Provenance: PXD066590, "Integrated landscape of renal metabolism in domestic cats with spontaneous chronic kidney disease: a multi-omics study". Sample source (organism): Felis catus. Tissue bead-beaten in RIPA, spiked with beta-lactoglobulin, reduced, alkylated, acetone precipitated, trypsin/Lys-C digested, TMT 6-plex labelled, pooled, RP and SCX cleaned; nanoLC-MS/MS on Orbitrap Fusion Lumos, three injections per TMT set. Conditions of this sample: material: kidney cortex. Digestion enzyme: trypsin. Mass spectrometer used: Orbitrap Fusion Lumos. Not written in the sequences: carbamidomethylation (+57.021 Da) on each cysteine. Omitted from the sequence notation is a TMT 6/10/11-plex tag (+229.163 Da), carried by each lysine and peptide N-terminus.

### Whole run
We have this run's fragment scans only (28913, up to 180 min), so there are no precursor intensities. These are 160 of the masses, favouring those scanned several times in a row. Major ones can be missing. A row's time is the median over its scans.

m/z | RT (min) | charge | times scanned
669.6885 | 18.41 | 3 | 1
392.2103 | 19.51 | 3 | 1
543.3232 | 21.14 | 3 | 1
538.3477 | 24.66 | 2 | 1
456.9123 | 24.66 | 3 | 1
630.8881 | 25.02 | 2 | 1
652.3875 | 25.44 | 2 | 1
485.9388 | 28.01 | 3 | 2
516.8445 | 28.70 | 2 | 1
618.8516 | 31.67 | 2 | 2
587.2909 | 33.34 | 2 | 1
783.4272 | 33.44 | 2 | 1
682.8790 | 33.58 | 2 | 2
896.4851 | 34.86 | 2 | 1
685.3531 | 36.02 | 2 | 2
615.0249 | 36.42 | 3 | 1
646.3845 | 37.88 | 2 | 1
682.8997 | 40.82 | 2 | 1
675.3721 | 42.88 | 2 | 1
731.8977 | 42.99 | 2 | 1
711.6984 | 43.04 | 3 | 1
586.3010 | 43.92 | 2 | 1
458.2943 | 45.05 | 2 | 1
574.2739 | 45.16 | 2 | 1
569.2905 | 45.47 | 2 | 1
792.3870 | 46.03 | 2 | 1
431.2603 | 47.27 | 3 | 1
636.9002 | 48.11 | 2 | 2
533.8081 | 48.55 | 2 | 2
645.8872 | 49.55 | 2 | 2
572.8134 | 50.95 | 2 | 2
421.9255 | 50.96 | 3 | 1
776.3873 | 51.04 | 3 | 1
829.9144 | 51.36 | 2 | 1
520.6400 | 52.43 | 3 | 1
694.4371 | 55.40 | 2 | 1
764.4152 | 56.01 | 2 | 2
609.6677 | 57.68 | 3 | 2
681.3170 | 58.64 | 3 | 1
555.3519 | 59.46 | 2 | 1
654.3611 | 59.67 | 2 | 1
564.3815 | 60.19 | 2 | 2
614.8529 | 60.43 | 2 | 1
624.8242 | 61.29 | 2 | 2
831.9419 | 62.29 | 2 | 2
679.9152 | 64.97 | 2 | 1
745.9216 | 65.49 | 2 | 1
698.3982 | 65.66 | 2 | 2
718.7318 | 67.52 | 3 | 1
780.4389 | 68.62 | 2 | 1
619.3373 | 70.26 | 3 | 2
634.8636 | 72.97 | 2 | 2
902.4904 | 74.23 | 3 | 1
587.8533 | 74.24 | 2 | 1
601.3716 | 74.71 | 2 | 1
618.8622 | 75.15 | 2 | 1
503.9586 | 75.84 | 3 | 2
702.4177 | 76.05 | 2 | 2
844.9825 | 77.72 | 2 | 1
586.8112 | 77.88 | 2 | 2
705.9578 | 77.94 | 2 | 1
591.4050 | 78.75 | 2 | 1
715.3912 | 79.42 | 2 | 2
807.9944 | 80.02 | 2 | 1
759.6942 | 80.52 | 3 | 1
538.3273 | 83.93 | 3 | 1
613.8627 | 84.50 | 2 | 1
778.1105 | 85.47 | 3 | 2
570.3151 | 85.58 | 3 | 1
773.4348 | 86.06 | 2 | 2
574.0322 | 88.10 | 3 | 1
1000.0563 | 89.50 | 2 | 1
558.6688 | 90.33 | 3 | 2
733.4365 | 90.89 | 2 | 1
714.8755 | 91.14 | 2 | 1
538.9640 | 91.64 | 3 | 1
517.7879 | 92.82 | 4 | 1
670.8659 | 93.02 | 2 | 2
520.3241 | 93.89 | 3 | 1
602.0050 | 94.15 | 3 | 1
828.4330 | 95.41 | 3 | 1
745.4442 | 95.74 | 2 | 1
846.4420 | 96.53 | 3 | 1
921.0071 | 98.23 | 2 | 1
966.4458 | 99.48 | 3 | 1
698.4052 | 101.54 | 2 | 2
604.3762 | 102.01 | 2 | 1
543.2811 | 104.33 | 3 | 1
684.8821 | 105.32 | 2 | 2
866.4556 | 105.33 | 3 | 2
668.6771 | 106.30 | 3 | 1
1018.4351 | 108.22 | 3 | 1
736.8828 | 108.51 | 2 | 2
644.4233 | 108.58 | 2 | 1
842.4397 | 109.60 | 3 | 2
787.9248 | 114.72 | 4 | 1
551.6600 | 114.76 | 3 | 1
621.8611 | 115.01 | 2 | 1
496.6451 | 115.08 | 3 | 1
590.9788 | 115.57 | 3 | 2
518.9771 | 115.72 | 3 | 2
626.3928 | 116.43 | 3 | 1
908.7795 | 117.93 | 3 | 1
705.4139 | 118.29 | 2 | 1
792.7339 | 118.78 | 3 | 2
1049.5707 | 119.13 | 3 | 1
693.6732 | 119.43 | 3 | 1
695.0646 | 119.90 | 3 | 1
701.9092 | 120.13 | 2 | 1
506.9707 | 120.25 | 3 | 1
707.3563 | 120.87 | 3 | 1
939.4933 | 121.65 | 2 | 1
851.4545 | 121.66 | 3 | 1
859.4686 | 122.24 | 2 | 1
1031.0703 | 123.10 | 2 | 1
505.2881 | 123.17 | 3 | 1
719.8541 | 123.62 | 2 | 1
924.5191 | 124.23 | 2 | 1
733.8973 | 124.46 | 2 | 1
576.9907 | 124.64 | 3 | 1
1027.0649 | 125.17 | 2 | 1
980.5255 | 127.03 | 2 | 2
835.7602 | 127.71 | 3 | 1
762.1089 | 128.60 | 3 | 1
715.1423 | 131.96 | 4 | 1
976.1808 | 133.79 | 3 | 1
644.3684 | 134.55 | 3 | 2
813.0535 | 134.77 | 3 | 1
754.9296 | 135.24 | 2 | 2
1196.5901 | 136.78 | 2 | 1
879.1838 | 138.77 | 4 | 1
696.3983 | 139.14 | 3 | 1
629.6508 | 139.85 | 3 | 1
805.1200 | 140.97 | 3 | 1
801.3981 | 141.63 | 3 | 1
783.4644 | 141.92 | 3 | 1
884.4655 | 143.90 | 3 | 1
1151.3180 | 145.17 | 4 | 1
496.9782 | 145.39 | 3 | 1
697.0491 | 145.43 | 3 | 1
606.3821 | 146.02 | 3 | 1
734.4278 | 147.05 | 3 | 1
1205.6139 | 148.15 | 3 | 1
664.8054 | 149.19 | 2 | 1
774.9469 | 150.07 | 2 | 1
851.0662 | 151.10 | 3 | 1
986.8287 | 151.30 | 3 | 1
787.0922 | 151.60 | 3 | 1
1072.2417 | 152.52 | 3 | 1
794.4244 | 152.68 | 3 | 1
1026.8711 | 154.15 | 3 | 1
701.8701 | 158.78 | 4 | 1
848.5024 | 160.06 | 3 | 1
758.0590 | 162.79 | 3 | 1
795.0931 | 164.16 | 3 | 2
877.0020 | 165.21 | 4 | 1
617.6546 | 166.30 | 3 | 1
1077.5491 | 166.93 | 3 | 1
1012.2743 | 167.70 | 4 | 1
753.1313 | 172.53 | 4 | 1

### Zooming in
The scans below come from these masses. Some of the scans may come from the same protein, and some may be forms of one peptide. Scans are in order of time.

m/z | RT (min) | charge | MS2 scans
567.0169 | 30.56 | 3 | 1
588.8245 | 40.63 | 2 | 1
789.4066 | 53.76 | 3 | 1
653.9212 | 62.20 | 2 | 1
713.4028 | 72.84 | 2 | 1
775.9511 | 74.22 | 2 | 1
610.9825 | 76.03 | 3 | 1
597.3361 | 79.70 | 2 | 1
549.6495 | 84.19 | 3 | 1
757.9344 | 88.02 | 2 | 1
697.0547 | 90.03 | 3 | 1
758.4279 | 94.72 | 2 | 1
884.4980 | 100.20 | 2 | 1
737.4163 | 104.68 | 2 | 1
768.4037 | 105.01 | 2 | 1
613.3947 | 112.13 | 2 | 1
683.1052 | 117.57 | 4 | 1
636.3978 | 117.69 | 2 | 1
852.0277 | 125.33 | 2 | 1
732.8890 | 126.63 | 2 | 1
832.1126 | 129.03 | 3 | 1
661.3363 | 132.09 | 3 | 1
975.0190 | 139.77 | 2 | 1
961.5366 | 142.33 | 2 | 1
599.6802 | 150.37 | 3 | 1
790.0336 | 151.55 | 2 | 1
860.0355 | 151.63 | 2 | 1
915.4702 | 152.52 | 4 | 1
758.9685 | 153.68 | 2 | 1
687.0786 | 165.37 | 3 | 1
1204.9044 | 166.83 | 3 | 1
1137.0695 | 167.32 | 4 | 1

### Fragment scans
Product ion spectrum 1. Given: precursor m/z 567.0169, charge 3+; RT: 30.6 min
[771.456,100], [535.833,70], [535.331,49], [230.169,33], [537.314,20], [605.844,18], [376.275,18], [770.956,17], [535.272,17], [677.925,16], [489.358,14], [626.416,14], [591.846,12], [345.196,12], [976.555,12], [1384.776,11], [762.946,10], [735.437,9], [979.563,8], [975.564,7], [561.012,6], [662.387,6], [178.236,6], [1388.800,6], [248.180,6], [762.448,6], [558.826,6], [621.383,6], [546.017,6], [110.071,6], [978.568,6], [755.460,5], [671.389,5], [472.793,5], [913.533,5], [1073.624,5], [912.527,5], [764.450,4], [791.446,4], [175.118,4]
Peak identities:
- 376.275: y1
- 489.358: y2
- 626.416: y3
- 755.460: y4
- 621.383: y6²⁺
- 677.925: y7²⁺
- 345.196: b1
- 472.793: b4²⁺
- 1073.624: b5
- 537.314: b5²⁺
- 605.844: b6²⁺
- 662.387: b7²⁺
- 561.012: parent-H2O³⁺
- 110.071: imm H
- 230.169: whole tag
Sequences that fit: {"DLKEEHLK": 0.99}
Protein: 3-ketoacyl-[acyl-carrier-protein] reductase beta subunit (CBR4, A0ABI7WR61)

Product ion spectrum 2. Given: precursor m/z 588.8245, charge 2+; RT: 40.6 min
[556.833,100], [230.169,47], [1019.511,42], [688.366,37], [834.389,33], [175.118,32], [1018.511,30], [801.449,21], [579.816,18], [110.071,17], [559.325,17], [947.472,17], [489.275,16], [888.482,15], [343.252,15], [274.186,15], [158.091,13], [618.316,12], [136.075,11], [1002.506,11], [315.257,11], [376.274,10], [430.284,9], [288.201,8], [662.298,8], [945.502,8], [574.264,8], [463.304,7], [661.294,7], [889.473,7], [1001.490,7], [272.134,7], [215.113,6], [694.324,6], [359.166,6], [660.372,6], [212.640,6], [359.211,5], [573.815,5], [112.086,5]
Peak identities:
- 175.118: y1
- 489.275: y5
- 618.316: y6
- 834.389: y8
- 343.252: b1
- 430.284: b2
- 559.325: b3
- 688.366: b4
- 801.449: b5
- 888.482: b6
- 945.502: b7
- 158.091: y1-NH3
- 215.113: y2-NH3
- 272.134: y3-NH3
- 359.166: y4-NH3
- 315.257: a1
- 660.372: a4
- 579.816: parent-H2O²⁺
- 112.086: imm R-NH3
- 230.169: whole tag
Sequences that fit: {"LSEELSGGR": 0.99}
Protein: Actin related protein 3 (ACTR3, A0ABI7YX96)

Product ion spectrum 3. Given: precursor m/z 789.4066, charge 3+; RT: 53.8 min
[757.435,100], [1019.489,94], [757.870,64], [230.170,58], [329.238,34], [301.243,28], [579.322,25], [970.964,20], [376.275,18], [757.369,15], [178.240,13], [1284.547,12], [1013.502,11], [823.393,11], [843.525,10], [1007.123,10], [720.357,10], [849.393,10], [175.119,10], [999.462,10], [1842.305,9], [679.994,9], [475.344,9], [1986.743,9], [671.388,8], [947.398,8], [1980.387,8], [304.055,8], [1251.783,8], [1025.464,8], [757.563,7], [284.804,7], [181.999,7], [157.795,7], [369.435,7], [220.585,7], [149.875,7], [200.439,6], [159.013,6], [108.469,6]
Peak identities:
- 175.119: y1
- 579.322: y4
- 823.393: y6
- 1284.547: y10
- 970.964: y14²⁺
- 1019.489: y15²⁺
- 679.994: y15³⁺
- 329.238: b1
- 671.388: b8²⁺
- 301.243: a1
- 230.170: whole tag
Sequences that fit: {"VPPKSDVCSDEDLQYR": 0.90}
Protein: enoyl-CoA hydratase (HADHA, A0ABI7XMS2)

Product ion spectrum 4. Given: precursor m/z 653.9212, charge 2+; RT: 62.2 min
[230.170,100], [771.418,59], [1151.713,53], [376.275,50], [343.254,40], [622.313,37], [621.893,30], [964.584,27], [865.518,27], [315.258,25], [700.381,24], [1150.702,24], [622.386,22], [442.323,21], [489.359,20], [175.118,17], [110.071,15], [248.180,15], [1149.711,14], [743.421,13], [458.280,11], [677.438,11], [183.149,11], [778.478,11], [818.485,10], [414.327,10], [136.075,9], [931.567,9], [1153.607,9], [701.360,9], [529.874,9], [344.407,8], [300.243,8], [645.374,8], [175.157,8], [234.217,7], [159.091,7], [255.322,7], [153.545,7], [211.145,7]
Peak identities:
- 376.275: y1
- 489.359: y2
- 677.438: y4
- 865.518: y6
- 964.584: y7
- 343.254: b1
- 442.323: b2
- 818.485: b6
- 931.567: b7
- 315.258: a1
- 414.327: a2
- 230.170: whole tag
Sequences that fit: {"LVSTSTIK": 0.99}
Protein: Myosin XVB (TRAF3IP3, A0ABI8AM59)

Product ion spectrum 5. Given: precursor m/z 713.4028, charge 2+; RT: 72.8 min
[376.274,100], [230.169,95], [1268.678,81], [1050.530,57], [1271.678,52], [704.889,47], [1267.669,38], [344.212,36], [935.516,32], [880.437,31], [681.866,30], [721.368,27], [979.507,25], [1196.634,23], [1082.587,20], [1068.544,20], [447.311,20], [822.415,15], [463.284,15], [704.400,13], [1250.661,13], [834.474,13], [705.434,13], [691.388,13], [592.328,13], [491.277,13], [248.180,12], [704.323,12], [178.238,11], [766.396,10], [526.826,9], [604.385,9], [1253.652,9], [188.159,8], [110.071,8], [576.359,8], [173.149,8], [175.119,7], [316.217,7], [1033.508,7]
Peak identities:
- 376.274: y1
- 604.385: y3
- 705.434: y4
- 834.474: y5
- 1082.587: y7
- 344.212: b1
- 491.277: b2
- 592.328: b3
- 721.368: b4
- 822.415: b5
- 1050.530: b7
- 1033.508: b7-NH3
- 316.217: a1
- 463.284: a2
- 704.400: parent-H2O²⁺
- 704.889: parent-NH3²⁺
- 230.169: whole tag
Sequences that fit: {"NFTETLDK": 0.99}
Protein: Acyl-coenzyme A oxidase (ACOX2, A0ABI7YSE2)

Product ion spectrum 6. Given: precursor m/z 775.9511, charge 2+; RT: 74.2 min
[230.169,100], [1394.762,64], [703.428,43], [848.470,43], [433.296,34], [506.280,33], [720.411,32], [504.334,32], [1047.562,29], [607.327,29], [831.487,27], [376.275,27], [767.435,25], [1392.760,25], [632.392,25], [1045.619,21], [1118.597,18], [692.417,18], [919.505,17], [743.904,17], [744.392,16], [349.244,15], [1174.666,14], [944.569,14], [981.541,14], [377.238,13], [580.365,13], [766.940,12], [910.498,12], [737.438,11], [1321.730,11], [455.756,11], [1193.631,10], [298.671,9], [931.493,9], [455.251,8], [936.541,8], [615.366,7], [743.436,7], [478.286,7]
Peak identities:
- 376.275: y1
- 433.296: y2
- 504.334: y3
- 632.392: y4
- 703.428: y5
- 831.487: y6
- 944.569: y7
- 1045.619: y8
- 1174.666: y9
- 377.238: b1
- 506.280: b2
- 607.327: b3
- 720.411: b4
- 848.470: b5
- 919.505: b6
- 1047.562: b7
- 1118.597: b8
- 615.366: y4-NH3
- 349.244: a1
- 478.286: a2
- 692.417: a4
- 766.940: parent-H2O²⁺
- 767.435: parent-NH3²⁺
- 230.169: whole tag
Sequences that fit: {"FETLQAQAGK": 0.99}
Protein: Keratin, type II cytoskeletal 7 (KRT7, A0ABI8AL73) (or a close relative)

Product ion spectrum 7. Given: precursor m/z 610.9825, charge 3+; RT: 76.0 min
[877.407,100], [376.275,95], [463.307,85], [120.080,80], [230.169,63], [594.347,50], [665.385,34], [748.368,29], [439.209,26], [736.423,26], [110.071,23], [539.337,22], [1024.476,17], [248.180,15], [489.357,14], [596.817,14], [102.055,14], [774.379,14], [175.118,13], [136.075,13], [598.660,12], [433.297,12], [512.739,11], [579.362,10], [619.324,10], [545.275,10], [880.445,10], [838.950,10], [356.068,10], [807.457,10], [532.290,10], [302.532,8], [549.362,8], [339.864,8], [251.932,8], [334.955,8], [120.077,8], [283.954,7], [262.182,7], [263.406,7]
Peak identities:
- 376.275: y1
- 463.307: y2
- 594.347: y3
- 665.385: y4
- 736.423: y5
- 807.457: y6
- 532.290: b3
- 619.324: b4
- 748.368: b5
- 877.407: b6
- 1024.476: b7
- 102.055: imm E
- 120.080: imm F
- 230.169: whole tag
Sequences that fit: {"TSNSEEFAAAMSK": 0.99}
Protein: Vitellogenin domain-containing protein (APOB, A0ABI7X5H2)

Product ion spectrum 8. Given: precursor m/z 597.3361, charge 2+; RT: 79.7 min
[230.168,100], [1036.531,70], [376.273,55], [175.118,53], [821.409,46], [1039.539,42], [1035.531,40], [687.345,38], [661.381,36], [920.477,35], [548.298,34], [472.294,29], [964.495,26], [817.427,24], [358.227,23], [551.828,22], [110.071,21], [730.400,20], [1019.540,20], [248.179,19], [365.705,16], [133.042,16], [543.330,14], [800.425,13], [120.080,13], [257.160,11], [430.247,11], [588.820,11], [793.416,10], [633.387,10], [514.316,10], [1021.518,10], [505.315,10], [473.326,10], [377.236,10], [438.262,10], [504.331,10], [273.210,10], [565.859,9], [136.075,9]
Peak identities:
- 175.118: y1
- 817.427: y7
- 377.236: b1
- 548.298: b3
- 661.381: b4
- 821.409: b5
- 920.477: b6
- 1019.540: b7
- 257.160: y2-NH3
- 633.387: a4
- 793.416: a5
- 588.820: parent-NH3²⁺
- 120.080: imm F
- 133.042: imm C(cam)
- 230.168: whole tag
Sequences that fit: {"FGNICVVR": 0.99}
Protein: Splicing factor 3B subunit 3 (SF3B3, M3WBJ5)

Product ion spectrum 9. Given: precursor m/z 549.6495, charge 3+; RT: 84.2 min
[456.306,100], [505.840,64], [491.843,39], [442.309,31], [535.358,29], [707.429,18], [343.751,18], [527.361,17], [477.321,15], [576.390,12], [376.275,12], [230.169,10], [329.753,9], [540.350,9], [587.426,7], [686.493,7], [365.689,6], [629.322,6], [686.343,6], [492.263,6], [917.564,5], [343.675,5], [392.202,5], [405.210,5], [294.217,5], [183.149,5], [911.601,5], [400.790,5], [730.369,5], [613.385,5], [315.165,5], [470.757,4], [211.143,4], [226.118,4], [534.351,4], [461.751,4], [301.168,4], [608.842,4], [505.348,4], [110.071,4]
Peak identities:
- 376.275: y1
- 477.321: y2
- 576.390: y3
- 707.429: y4
- 917.564: y6
- 492.263: b2
- 629.322: b3
- 315.165: b3²⁺
- 730.369: b4
- 365.689: b4²⁺
- 470.757: b6²⁺
- 405.210: b5-H2O²⁺
- 461.751: b6-H2O²⁺
- 110.071: imm H
- 230.169: whole tag
Sequences that fit: {"DFHTPIMVTK": 0.99}
Protein: PDZ and LIM domain protein 2 (A0ABI8A1V2)

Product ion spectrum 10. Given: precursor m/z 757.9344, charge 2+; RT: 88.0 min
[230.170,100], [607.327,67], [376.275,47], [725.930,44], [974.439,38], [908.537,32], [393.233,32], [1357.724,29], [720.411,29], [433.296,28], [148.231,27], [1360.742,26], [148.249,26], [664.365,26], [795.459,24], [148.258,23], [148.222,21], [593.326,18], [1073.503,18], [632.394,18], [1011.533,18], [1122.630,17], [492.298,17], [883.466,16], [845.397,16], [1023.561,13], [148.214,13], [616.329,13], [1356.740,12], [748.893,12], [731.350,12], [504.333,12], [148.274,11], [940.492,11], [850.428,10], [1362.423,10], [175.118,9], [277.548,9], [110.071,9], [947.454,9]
Peak identities:
- 376.275: y1
- 504.333: y2
- 632.394: y4
- 795.459: y5
- 908.537: y6
- 1023.561: y7
- 1122.630: y8
- 393.233: b1
- 492.298: b2
- 607.327: b3
- 720.411: b4
- 883.466: b5
- 940.492: b6
- 1011.533: b7
- 230.170: whole tag
Sequences that fit: {"YVDLYGAQK": 0.99}
Protein: enoyl-CoA hydratase (HADHA, A0ABI7XMS2)

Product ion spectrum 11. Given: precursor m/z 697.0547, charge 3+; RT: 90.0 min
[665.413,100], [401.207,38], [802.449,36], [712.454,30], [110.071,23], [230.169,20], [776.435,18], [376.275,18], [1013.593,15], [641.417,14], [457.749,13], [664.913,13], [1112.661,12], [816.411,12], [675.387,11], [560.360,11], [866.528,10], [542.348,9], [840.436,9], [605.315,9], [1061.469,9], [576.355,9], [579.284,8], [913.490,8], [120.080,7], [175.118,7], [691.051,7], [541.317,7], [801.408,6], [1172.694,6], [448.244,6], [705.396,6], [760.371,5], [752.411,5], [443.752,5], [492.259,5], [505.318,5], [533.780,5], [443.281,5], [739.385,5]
Peak identities:
- 376.275: y1
- 739.385: y4
- 840.436: y5
- 443.281: b2
- 542.348: b3
- 641.417: b4
- 712.454: b5
- 866.528: b7
- 1013.593: b8
- 1112.661: b9
- 560.360: y3-CH4SO
- 675.387: y4-CH4SO
- 776.435: y5-CH4SO
- 913.490: y6-CH4SO
- 691.051: parent-H2O³⁺
- 110.071: imm H
- 120.080: imm F
- 230.169: whole tag
Sequences that fit: {"VNVVAPGFVHTDM[+15.9949]TK": 0.99}
Protein: 3-ketoacyl-[acyl-carrier-protein] reductase beta subunit (CBR4, A0ABI7WR61)

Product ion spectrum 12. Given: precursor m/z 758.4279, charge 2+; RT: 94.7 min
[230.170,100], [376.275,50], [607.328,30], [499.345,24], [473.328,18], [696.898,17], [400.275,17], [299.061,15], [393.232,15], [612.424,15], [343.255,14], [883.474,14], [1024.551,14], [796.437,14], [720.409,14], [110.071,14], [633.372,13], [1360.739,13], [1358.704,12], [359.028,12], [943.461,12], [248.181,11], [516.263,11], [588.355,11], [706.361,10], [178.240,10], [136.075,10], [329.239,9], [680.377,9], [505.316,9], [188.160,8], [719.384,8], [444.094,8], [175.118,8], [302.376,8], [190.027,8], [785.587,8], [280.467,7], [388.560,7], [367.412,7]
Compared with scan 10, the neutral mass is about 0.99 Da heavier. Recurring here: that scan's b1, b3, b4, b5 and y1. Moved by the same mass: scan 10's y2 to 505.316, y4 to 633.372, y5 to 796.437, y7 to 1024.551.
Peak identities:
- 376.275: y1
- 505.316: y2
- 633.372: y4
- 796.437: y5
- 1024.551: y7
- 393.232: b1
- 607.328: b3
- 720.409: b4
- 883.474: b5
- 136.075: imm Y
- 230.170: whole tag
Sequences that fit: {"YVDLYGAQ[+0.9840]K": 0.99}
Protein: enoyl-CoA hydratase (HADHA, A0ABI7XMS2)

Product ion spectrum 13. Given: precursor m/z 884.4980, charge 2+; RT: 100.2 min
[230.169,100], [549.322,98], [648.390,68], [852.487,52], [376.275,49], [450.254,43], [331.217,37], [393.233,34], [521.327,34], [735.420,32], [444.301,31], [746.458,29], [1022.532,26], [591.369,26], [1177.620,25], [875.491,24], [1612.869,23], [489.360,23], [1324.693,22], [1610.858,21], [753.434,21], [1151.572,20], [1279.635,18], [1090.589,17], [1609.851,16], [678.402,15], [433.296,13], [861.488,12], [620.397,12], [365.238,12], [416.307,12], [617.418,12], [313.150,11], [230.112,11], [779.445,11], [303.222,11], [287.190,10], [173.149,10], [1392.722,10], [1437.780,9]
Peak identities:
- 376.275: y1
- 489.360: y2
- 617.418: y3
- 746.458: y4
- 861.488: y5
- 1090.589: y7
- 1177.620: y8
- 1324.693: y9
- 1437.780: y10
- 331.217: b1
- 444.301: b2
- 591.369: b3
- 678.402: b4
- 779.445: b5
- 1022.532: b7
- 1151.572: b8
- 1279.635: b9
- 1392.722: b10
- 303.222: a1
- 416.307: a2
- 875.491: parent-H2O²⁺
- 230.112: int. TQ
- 230.169: whole tag
Sequences that fit: {"TIFSTQDEQLK": 0.99}
Protein: Phytanoyl-CoA dioxygenase domain-containing protein 1 (PHYHD1, A0ABI8AJ49)

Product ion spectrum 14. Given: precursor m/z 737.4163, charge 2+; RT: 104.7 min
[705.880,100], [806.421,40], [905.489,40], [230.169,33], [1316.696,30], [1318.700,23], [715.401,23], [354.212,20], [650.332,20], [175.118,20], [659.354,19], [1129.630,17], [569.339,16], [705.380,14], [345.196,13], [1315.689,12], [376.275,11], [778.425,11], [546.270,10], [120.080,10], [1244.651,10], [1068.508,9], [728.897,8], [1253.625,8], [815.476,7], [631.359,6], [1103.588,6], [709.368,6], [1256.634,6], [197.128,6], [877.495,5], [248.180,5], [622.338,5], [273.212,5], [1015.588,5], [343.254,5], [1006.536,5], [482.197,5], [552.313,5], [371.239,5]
Peak identities:
- 175.118: y1
- 371.239: y3
- 569.339: y5
- 815.476: y7
- 1015.588: y9
- 1129.630: y10
- 345.196: b1
- 546.270: b3
- 659.354: b4
- 806.421: b5
- 905.489: b6
- 1103.588: b8
- 354.212: y3-NH3
- 552.313: y5-NH3
- 631.359: a4
- 778.425: a5
- 877.495: a6
- 728.897: parent-NH3²⁺
- 120.080: imm F
- 230.169: whole tag
Sequences that fit: {"DNSLFVPTPVR": 0.99}
Protein: Phytanoyl-CoA dioxygenase domain-containing protein 1 (PHYHD1, A0ABI8AJ49)

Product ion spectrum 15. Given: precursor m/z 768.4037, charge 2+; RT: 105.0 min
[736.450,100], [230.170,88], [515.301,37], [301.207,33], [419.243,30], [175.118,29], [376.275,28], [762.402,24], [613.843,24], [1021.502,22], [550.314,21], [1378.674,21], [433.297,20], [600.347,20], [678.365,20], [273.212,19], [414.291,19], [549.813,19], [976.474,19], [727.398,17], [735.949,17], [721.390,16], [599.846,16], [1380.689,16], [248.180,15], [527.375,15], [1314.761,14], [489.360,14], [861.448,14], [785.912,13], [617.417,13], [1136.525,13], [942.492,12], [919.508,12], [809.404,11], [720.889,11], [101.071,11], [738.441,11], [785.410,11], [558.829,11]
Peak identities:
- 376.275: y1
- 433.297: y2
- 727.398: y4
- 1021.502: y6
- 1136.525: y7
- 301.207: b1
- 515.301: b3
- 678.365: b4
- 809.404: b5
- 273.212: a1
- 230.170: whole tag
Sequences that fit: {"AVDYMYMGK": 0.99}
Protein: Enoyl reductase (ER) domain-containing protein (ZADH2, A0ABI7X6C7)

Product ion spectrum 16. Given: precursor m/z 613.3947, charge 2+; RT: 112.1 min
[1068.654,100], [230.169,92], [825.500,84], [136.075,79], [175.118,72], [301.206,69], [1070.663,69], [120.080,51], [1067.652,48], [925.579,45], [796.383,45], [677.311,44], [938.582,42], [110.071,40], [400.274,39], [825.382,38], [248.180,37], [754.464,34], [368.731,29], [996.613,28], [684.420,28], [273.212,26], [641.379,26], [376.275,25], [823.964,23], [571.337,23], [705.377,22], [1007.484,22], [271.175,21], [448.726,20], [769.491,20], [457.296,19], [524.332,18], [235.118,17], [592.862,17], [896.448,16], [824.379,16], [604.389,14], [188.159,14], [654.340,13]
Peak identities:
- 175.118: y1
- 769.491: y7
- 925.579: y9
- 301.206: b1
- 400.274: b2
- 457.296: b3
- 641.379: b5
- 754.464: b6
- 825.500: b7
- 938.582: b8
- 271.175: y2-NH3
- 273.212: a1
- 604.389: parent-H2O²⁺
- 230.169: whole tag
Sequences that fit: {"AVGPSLALLR": 0.99}
Protein: Protein FAM151A (FAM151A, A0ABI7YS76)

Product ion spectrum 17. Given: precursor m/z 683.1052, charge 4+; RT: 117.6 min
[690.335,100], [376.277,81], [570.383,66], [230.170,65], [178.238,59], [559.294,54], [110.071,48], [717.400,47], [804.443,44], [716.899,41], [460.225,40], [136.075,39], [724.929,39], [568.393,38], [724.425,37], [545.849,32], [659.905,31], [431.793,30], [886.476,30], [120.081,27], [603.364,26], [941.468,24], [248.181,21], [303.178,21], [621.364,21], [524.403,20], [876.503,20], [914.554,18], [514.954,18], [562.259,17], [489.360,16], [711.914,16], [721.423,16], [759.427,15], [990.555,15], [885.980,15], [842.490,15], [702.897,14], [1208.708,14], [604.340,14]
Peak identities:
- 376.277: y1
- 431.793: y3²⁺
- 545.849: y5²⁺
- 603.364: y6²⁺
- 659.905: y7²⁺
- 724.425: y8²⁺
- 804.443: y9²⁺
- 885.980: y10²⁺
- 460.225: b2
- 559.294: b3
- 690.335: b4
- 941.468: b7-H2O
- 136.075: imm Y
- 230.170: whole tag
- 724.929: y8²⁺ iso1
- 886.476: y10²⁺ iso1
Sequences that fit: {"DDVMPATYCEIDLDKEK": 0.99}
Protein: Transmembrane 9 superfamily member (TM9SF3, A0ABI7WYQ7)

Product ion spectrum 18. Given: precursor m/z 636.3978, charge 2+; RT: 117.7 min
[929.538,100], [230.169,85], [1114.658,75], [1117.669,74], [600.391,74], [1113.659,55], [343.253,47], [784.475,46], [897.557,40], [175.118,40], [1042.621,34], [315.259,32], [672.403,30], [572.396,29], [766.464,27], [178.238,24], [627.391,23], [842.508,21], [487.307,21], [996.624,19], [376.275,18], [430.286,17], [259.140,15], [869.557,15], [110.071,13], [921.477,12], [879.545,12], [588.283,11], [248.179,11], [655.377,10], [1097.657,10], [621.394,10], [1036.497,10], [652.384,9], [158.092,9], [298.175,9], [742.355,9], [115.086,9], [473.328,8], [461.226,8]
Peak identities:
- 175.118: y1
- 672.403: y6
- 842.508: y8
- 929.538: y9
- 343.253: b1
- 430.286: b2
- 487.307: b3
- 600.391: b4
- 784.475: b6
- 897.557: b7
- 996.624: b8
- 158.092: y1-NH3
- 259.140: y2-NH3
- 655.377: y6-NH3
- 766.464: b6-H2O
- 879.545: b7-H2O
- 315.259: a1
- 572.396: a4
- 627.391: parent-H2O²⁺
- 298.175: int. LPS
- 230.169: whole tag
Sequences that fit: {"LSGLPSLVTR": 0.99}
Protein: Acyl-coenzyme A oxidase (ACOX2, A0ABI7YSE2)

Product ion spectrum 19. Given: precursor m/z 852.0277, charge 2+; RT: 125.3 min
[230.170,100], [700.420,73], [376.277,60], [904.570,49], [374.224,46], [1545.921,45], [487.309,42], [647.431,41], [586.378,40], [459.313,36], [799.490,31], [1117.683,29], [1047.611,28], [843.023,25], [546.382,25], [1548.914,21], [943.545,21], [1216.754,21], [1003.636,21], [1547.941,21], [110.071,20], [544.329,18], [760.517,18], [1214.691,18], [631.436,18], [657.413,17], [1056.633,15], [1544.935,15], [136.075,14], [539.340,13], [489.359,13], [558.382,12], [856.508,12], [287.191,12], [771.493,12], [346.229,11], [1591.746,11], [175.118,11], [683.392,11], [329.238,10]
Peak identities:
- 376.277: y1
- 489.359: y2
- 546.382: y3
- 647.431: y4
- 760.517: y5
- 904.570: y7
- 1003.636: y8
- 1117.683: y9
- 1216.754: y10
- 287.191: b1
- 374.224: b2
- 487.309: b3
- 586.378: b4
- 700.420: b5
- 799.490: b6
- 856.508: b7
- 943.545: b8
- 1056.633: b9
- 1214.691: b11
- 683.392: b5-NH3
- 346.229: a2
- 459.313: a3
- 558.382: a4
- 771.493: a6
- 843.023: parent-H2O²⁺
- 230.170: whole tag
Sequences that fit: {"GSIVNVGSITGLK": 0.99}
Protein: 3-ketoacyl-[acyl-carrier-protein] reductase beta subunit (CBR4, A0ABI7WR61)
Apparently also in the isolation window: VNTIPGFDGVVK, charge 2, m/z 852.51; its peaks: b3 544.329, y4 631.436, b4 657.413, y8 1047.611

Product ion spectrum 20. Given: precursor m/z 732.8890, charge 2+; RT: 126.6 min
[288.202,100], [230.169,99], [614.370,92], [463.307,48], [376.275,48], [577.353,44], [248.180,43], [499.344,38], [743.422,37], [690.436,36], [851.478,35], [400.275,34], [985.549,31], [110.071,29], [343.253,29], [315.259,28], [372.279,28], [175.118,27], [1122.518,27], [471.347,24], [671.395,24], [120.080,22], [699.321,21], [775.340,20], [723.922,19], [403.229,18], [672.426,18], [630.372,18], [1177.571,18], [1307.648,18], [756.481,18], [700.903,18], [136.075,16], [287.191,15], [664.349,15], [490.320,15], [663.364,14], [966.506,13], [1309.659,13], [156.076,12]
Peak identities:
- 175.118: y1
- 288.202: y2
- 403.229: y3
- 775.340: y6
- 1122.518: y9
- 343.253: b1
- 490.320: b2
- 577.353: b3
- 690.436: b4
- 1177.571: b8
- 672.426: b4-H2O
- 315.259: a1
- 120.080: imm F
- 230.169: whole tag
Sequences that fit: {"IFSIPCDDIR": 0.99}
Protein: Phosphatidic acid phosphatase type 2/haloperoxidase domain-containing protein (SGPP1, A0ABI7ZJA2)

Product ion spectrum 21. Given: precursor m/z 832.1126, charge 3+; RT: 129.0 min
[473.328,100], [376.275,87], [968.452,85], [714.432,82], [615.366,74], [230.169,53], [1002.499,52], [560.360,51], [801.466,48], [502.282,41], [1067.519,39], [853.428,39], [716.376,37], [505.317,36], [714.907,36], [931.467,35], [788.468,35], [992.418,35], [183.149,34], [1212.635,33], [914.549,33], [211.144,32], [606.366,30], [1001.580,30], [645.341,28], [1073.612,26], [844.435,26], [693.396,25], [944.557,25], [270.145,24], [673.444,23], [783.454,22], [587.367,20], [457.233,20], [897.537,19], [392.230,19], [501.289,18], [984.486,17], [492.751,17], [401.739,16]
Peak identities:
- 376.275: y1
- 505.317: y2
- 606.366: y3
- 693.396: y4
- 853.428: y5
- 968.452: y6
- 1067.519: y7
- 502.282: b3
- 615.366: b4
- 714.432: b5
- 801.466: b6
- 914.549: b7
- 1001.580: b8
- 783.454: b6-H2O
- 587.367: a4
- 230.169: whole tag
Sequences that fit: {"TGNLVSLSAQNLVDCSTEK": 0.99}
Protein: Cathepsin S (CTSS, A0ABI7ZW52)
Apparently also in the isolation window: AAESGAQSAPLPLEGVDISPK, charge 3, m/z 832.46; its peaks: y2 473.328, b3 501.289, y3 560.360, b5 645.341, y4 673.444, b6 716.376, y5 788.468, b7 844.435, b8 931.467, y7 944.557, b9 1002.499, b11 1212.635

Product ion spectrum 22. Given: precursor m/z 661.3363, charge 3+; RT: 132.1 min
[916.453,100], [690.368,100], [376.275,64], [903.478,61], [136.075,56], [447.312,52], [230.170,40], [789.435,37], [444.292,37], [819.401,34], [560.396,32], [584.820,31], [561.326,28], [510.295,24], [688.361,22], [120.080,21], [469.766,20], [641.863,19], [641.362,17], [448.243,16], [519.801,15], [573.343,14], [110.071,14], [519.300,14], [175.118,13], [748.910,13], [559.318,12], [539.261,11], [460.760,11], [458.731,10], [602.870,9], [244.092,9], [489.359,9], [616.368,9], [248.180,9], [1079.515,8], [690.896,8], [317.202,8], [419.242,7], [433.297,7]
Peak identities:
- 175.118: y1
- 444.292: y4
- 559.318: y5
- 688.361: y6
- 819.401: y7
- 916.453: y8
- 458.731: y8²⁺
- 1079.515: y9
- 317.202: b1
- 448.243: b2
- 561.326: b3
- 690.368: b4
- 789.435: b5
- 903.478: b6
- 136.075: imm Y
- 230.170: whole tag
Sequences that fit: {"SMLEVNYPMEN[+0.9840]GIVR": 0.99}
Protein: Actin-related protein 2 (CORO2B, A0ABI7XAD3)

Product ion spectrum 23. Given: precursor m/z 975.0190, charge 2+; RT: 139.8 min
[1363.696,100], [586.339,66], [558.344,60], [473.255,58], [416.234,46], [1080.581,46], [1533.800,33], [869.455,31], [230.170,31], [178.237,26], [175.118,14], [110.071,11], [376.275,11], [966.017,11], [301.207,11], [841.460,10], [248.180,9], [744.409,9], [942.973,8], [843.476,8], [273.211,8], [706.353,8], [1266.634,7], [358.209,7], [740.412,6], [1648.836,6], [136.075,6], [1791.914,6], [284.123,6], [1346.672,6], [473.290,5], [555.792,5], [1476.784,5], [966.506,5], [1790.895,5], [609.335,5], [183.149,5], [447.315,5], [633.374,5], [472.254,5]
Peak identities:
- 175.118: y1
- 609.335: y5
- 1080.581: y9
- 1266.634: y11
- 1363.696: y12
- 1476.784: y13
- 1533.800: y14
- 1648.836: y15
- 301.207: b1
- 416.234: b2
- 473.255: b3
- 586.339: b4
- 740.412: b6
- 869.455: b7
- 966.506: b8
- 358.209: y3-NH3
- 706.353: y6-NH3
- 1346.672: y12-NH3
- 273.211: a1
- 558.344: a4
- 841.460: a7
- 966.017: parent-H2O²⁺
- 284.123: int. PGE
- 472.254: int. PLFN
- 136.075: imm Y
- 230.170: whole tag
Sequences that fit: {"ADGIPGEPLFNYASIR": 0.99}
Protein: EGF domain-specific O-linked N-acetylglucosamine transferase (EOGT, A0ABI7W5S2)

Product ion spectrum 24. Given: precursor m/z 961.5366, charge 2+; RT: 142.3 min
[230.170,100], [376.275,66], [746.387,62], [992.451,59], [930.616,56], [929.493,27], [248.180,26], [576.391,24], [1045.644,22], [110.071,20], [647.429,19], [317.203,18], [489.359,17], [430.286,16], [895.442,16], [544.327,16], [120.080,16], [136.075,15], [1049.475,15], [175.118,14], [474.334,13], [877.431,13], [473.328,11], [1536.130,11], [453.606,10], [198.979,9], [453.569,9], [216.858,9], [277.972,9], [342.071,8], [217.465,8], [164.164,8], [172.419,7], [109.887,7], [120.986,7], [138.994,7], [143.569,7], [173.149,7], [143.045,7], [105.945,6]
Peak identities:
- 376.275: y1
- 489.359: y2
- 576.391: y3
- 647.429: y4
- 930.616: y7
- 1045.644: y8
- 317.203: b1
- 430.286: b2
- 544.327: b3
- 746.387: b5
- 877.431: b6
- 992.451: b7
- 1049.475: b8
- 230.170: whole tag
Sequences that fit: {"SLNSDMDGILASLK": 0.99}
Protein: enoyl-CoA hydratase (HADHA, A0ABI7XMS2)

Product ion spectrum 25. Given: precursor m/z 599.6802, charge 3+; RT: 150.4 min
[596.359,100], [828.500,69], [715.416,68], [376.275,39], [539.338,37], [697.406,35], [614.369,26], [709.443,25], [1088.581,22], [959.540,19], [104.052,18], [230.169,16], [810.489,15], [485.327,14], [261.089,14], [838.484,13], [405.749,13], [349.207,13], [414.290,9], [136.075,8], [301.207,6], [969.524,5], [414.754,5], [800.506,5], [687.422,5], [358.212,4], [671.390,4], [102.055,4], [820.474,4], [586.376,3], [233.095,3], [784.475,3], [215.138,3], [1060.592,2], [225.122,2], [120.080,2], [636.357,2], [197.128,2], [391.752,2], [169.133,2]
Peak identities:
- 376.275: y1
- 539.338: y2
- 596.359: y3
- 709.443: y4
- 838.484: y5
- 969.524: y6
- 301.207: b1
- 414.290: b2
- 485.327: b3
- 614.369: b4
- 715.416: b5
- 828.500: b6
- 959.540: b7
- 1088.581: b8
- 820.474: y5-H2O
- 697.406: b5-H2O
- 810.489: b6-H2O
- 586.376: a4
- 687.422: a5
- 800.506: a6
- 1060.592: a8
- 197.128: int. TL-H2O
- 215.138: int. TL
- 233.095: int. ME-CO
- 261.089: int. ME
- 102.055: imm E
- 104.052: imm M
- 136.075: imm Y
- 230.169: whole tag
Sequences that fit: {"ALAETLMELGYK": 0.99}
Protein: Serine hydroxymethyltransferase (SHMT1, A0ABI7XTY9)

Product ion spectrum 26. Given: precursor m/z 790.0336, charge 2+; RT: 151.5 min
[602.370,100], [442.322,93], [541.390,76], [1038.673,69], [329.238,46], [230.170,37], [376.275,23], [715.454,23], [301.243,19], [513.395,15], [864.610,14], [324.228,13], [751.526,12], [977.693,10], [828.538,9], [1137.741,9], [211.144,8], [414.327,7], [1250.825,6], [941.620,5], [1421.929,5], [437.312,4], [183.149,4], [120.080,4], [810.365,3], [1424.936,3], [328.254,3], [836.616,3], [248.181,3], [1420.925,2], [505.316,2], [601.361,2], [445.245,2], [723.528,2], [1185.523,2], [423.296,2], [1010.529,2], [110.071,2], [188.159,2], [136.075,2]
Peak identities:
- 376.275: y1
- 505.316: y2
- 602.370: y3
- 715.454: y4
- 828.538: y5
- 941.620: y6
- 1038.673: y7
- 1137.741: y8
- 1250.825: y9
- 329.238: b1
- 442.322: b2
- 541.390: b3
- 751.526: b5
- 864.610: b6
- 977.693: b7
- 301.243: a1
- 414.327: a2
- 513.395: a3
- 723.528: a5
- 836.616: a6
- 183.149: int. PL-CO
- 211.144: int. PL
- 324.228: int. PLL
- 423.296: int. LVPL
- 437.312: int. PLLL
- 230.170: whole tag
Sequences that fit: {"VLVPLLLPEK": 0.99}
Protein: Mannose-P-dolichol utilization defect 1 (MPDU1, A0ABI7YCC1)

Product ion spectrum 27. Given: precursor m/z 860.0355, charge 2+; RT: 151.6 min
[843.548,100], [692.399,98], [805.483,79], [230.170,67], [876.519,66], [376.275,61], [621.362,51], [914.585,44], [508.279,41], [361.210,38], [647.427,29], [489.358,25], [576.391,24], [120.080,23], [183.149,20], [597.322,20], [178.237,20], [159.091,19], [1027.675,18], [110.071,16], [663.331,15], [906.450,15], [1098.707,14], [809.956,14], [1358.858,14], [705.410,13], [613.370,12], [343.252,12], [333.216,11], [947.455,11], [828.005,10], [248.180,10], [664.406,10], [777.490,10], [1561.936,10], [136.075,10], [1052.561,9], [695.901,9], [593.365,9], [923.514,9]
Peak identities:
- 376.275: y1
- 489.358: y2
- 576.391: y3
- 647.427: y4
- 843.548: y6
- 914.585: y7
- 1027.675: y8
- 1098.707: y9
- 1358.858: y11
- 361.210: b1
- 508.279: b2
- 621.362: b3
- 692.399: b4
- 805.483: b5
- 876.519: b6
- 333.216: a1
- 593.365: a3
- 664.406: a4
- 777.490: a5
- 120.080: imm F
- 230.170: whole tag
Sequences that fit: {"MFLALAPVASIK": 0.99}
Protein: Lipase A, lysosomal acid type (LIPA, A0ABI7WC50)

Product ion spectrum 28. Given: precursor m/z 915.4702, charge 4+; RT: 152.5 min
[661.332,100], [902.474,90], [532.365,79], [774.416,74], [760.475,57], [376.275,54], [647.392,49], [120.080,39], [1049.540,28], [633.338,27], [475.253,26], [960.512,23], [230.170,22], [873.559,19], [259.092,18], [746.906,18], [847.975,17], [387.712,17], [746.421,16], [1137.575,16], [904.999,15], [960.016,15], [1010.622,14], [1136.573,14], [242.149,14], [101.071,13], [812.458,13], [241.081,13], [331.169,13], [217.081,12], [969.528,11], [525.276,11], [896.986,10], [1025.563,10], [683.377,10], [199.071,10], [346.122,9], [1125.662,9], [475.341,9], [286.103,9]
Peak identities:
- 376.275: y1
- 475.341: y2
- 532.365: y3
- 647.392: y4
- 760.475: y5
- 873.559: y6
- 1010.622: y7
- 475.253: b3
- 661.332: b4
- 774.416: b5
- 902.474: b6
- 1049.540: b7
- 1136.573: b8
- 746.906: y11-NH3²⁺
- 960.016: y15-NH3²⁺
- 633.338: a4
- 746.421: a5
- 199.071: int. SE-H2O
- 217.081: int. SE
- 241.081: int. EE-H2O
- 242.149: int. IQ
- 259.092: int. EE
- 346.122: int. SEE
- 101.071: imm Q
- 120.080: imm F
- 230.170: whole tag
- 960.512: y15-NH3²⁺ iso1
- 1137.575: b8 iso1
Sequences that fit: {"GMGWIQFSSEEELQNALQQENHIIDGVK": 0.90}
Protein: SRA stem-loop interacting RNA binding protein (SLIRP, A0ABI7XXB9)

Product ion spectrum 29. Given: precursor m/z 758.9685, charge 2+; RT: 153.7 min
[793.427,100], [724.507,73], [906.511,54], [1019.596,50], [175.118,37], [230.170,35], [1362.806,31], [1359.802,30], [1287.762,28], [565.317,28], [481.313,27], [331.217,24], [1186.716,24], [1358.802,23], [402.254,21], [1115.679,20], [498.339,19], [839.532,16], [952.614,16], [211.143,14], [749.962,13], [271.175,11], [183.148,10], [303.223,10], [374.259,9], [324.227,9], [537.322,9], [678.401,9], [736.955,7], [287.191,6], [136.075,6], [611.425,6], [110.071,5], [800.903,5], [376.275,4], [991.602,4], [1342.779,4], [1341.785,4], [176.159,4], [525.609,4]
Peak identities:
- 175.118: y1
- 498.339: y4
- 611.425: y5
- 724.507: y6
- 839.532: y7
- 952.614: y8
- 1115.679: y9
- 1186.716: y10
- 331.217: b1
- 402.254: b2
- 565.317: b3
- 678.401: b4
- 793.427: b5
- 906.511: b6
- 1019.596: b7
- 271.175: y2-NH3
- 481.313: y4-NH3
- 303.223: a1
- 374.259: a2
- 537.322: a3
- 991.602: a7
- 749.962: parent-H2O²⁺
- 183.148: int. LP-CO
- 211.143: int. LP
- 324.227: int. LLP
- 136.075: imm Y
- 230.170: whole tag
Sequences that fit: {"TAYLDLLPLIR": 0.99}
Protein: Acyl-coenzyme A oxidase (ACOX2, A0ABI7YSE2)

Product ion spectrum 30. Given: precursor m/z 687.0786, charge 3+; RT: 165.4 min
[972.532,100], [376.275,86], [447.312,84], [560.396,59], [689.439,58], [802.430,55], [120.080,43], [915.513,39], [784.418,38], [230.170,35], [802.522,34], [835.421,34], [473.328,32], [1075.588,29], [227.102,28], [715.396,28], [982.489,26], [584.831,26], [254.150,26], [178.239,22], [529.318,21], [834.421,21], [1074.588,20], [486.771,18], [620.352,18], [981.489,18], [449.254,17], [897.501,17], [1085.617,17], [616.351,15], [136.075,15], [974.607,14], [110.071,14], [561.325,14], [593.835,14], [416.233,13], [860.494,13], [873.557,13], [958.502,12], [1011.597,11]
Peak identities:
- 376.275: y1
- 447.312: y2
- 560.396: y3
- 689.439: y4
- 802.522: y5
- 873.557: y6
- 974.607: y7
- 416.233: b2
- 529.318: b3
- 715.396: b4
- 802.430: b5
- 915.513: b6
- 972.532: b7
- 1085.617: b8
- 784.418: b5-H2O
- 897.501: b6-H2O
- 230.170: whole tag
Sequences that fit: {"ADIWSLGITAIELAK": 0.99}
Protein: non-specific serine/threonine protein kinase (STK24, A0ABI7YLH0)

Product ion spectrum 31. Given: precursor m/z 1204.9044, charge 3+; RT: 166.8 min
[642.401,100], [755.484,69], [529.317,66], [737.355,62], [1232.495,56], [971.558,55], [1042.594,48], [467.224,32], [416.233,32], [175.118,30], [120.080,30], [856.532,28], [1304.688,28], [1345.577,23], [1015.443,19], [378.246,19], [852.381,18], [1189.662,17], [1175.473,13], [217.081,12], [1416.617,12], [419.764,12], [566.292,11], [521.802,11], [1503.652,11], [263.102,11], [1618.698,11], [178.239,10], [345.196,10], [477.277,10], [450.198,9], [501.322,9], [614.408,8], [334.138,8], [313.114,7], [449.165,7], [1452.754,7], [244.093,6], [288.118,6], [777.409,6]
Peak identities:
- 175.118: y1
- 467.224: y3
- 566.292: y4
- 737.355: y6
- 852.381: y7
- 1015.443: y8
- 1175.473: y9
- 1232.495: y10
- 1345.577: y11
- 1416.617: y12
- 1503.652: y13
- 345.196: b1
- 416.233: b2
- 529.317: b3
- 642.401: b4
- 755.484: b5
- 856.532: b6
- 971.558: b7
- 1042.594: b8
- 1189.662: b9
- 1304.688: b10
- 450.198: y3-NH3
- 501.322: a3
- 614.408: a4
- 217.081: int. TD
- 244.093: int. DQ
- 263.102: int. FD
- 288.118: int. TDA
- 334.138: int. DAF
- 449.165: int. DAFD
- 120.080: imm F
Sequences that fit: {"DAILLTDAFDFTDQSLNSALGCYDGNVYER": 0.99}
Protein: Acyl-coenzyme A oxidase (ACOX2, A0ABI7YSE2)

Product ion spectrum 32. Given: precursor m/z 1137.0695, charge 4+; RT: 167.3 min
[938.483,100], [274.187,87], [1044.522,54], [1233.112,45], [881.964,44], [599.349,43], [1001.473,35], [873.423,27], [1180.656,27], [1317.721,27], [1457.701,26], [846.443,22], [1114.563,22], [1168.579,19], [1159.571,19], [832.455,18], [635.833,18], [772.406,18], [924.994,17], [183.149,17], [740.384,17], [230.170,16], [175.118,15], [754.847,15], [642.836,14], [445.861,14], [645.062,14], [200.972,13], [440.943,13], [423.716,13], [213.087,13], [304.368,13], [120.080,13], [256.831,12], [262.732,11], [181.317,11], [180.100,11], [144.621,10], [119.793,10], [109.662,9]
Peak identities:
- 175.118: y1
- 274.187: y2
- 599.349: y5
- 873.423: y7
- 1001.473: y8
- 1114.563: y9
- 1457.701: y12
- 1180.656: b8
- 1317.721: b9
- 772.406: b11²⁺
- 938.483: b14²⁺
- 1044.522: b16²⁺
- 1168.579: b18²⁺
- 1159.571: b18-H2O²⁺
- 213.087: int. PD
- 120.080: imm F
- 230.170: whole tag
Sequences that fit: {"FLGPEIFFHPEFANPDFTQPISEVVDEVIQNCPIDVR": 0.90}
Protein: Actin related protein 3 (ACTR3, A0ABI7YX96)

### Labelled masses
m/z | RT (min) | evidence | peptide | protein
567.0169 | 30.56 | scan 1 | DLKEEHLK | CBR4
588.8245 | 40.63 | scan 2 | LSEELSGGR | ACTR3
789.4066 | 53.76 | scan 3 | VPPKSDVCSDEDLQYR | HADHA
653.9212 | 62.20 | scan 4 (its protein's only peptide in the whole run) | LVSTSTIK | TRAF3IP3 (rests on one peptide)
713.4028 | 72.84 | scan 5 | NFTETLDK | ACOX2
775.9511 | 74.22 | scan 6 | FETLQAQAGK | KRT7 (or a close relative)
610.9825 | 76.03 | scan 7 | TSNSEEFAAAMSK | APOB
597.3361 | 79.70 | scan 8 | FGNICVVR | SF3B3
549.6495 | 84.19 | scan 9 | DFHTPIMVTK | PDZ and LIM domain protein 2 (A0ABI8A1V2)
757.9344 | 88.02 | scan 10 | YVDLYGAQK | HADHA
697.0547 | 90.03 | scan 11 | VNVVAPGFVHTDM[+15.9949]TK | CBR4
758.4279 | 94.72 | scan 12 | YVDLYGAQ[+0.9840]K | HADHA
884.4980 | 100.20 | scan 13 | TIFSTQDEQLK | PHYHD1
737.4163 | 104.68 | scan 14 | DNSLFVPTPVR | PHYHD1
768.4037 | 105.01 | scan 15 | AVDYMYMGK | ZADH2
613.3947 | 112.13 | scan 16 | AVGPSLALLR | FAM151A
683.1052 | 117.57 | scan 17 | DDVMPATYCEIDLDKEK | TM9SF3
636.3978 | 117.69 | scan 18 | LSGLPSLVTR | ACOX2
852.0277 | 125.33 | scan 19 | GSIVNVGSITGLK | CBR4
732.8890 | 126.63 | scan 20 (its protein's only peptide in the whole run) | IFSIPCDDIR | SGPP1 (rests on one peptide)
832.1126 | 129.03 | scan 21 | TGNLVSLSAQNLVDCSTEK | CTSS
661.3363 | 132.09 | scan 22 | SMLEVNYPMEN[+0.9840]GIVR | CORO2B
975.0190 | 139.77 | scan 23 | ADGIPGEPLFNYASIR | EOGT
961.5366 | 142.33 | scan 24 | SLNSDMDGILASLK | HADHA
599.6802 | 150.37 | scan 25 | ALAETLMELGYK | SHMT1
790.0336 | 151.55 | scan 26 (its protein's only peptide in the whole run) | VLVPLLLPEK | MPDU1 (rests on one peptide)
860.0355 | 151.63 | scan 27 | MFLALAPVASIK | LIPA
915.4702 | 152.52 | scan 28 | GMGWIQFSSEEELQNALQQENHIIDGVK | SLIRP
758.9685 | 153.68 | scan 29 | TAYLDLLPLIR | ACOX2
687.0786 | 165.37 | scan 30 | ADIWSLGITAIELAK | STK24
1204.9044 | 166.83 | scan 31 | DAILLTDAFDFTDQSLNSALGCYDGNVYER | ACOX2
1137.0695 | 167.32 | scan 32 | FLGPEIFFHPEFANPDFTQPISEVVDEVIQNCPIDVR | ACTR3

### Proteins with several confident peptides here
- Scans 1, 11 and 19: 3 peptides of 3-ketoacyl-[acyl-carrier-protein] reductase beta subunit (CBR4, A0ABI7WR61). These scans cover residues 128-140 and 173-195 of its 237 residues.
- Scans 2 and 32: 2 peptides of Actin related protein 3 (ACTR3, A0ABI7YX96). These scans cover residues 446-482 and 519-527 of its 664 residues.
- Scans 3, 10, 12 and 24: 3 peptides of enoyl-CoA hydratase (HADHA, A0ABI7XMS2). These scans cover residues 647-676 and 748-756 of its 791 residues.
- Scans 5, 18, 29 and 31: 4 peptides of Acyl-coenzyme A oxidase (ACOX2, A0ABI7YSE2). These scans cover residues 420-429, 554-561, 607-617 and 619-648 of its 681 residues.
- Scans 13 and 14: 2 peptides of Phytanoyl-CoA dioxygenase domain-containing protein 1 (PHYHD1, A0ABI8AJ49). These scans cover residues 51-61 and 222-232 of its 290 residues.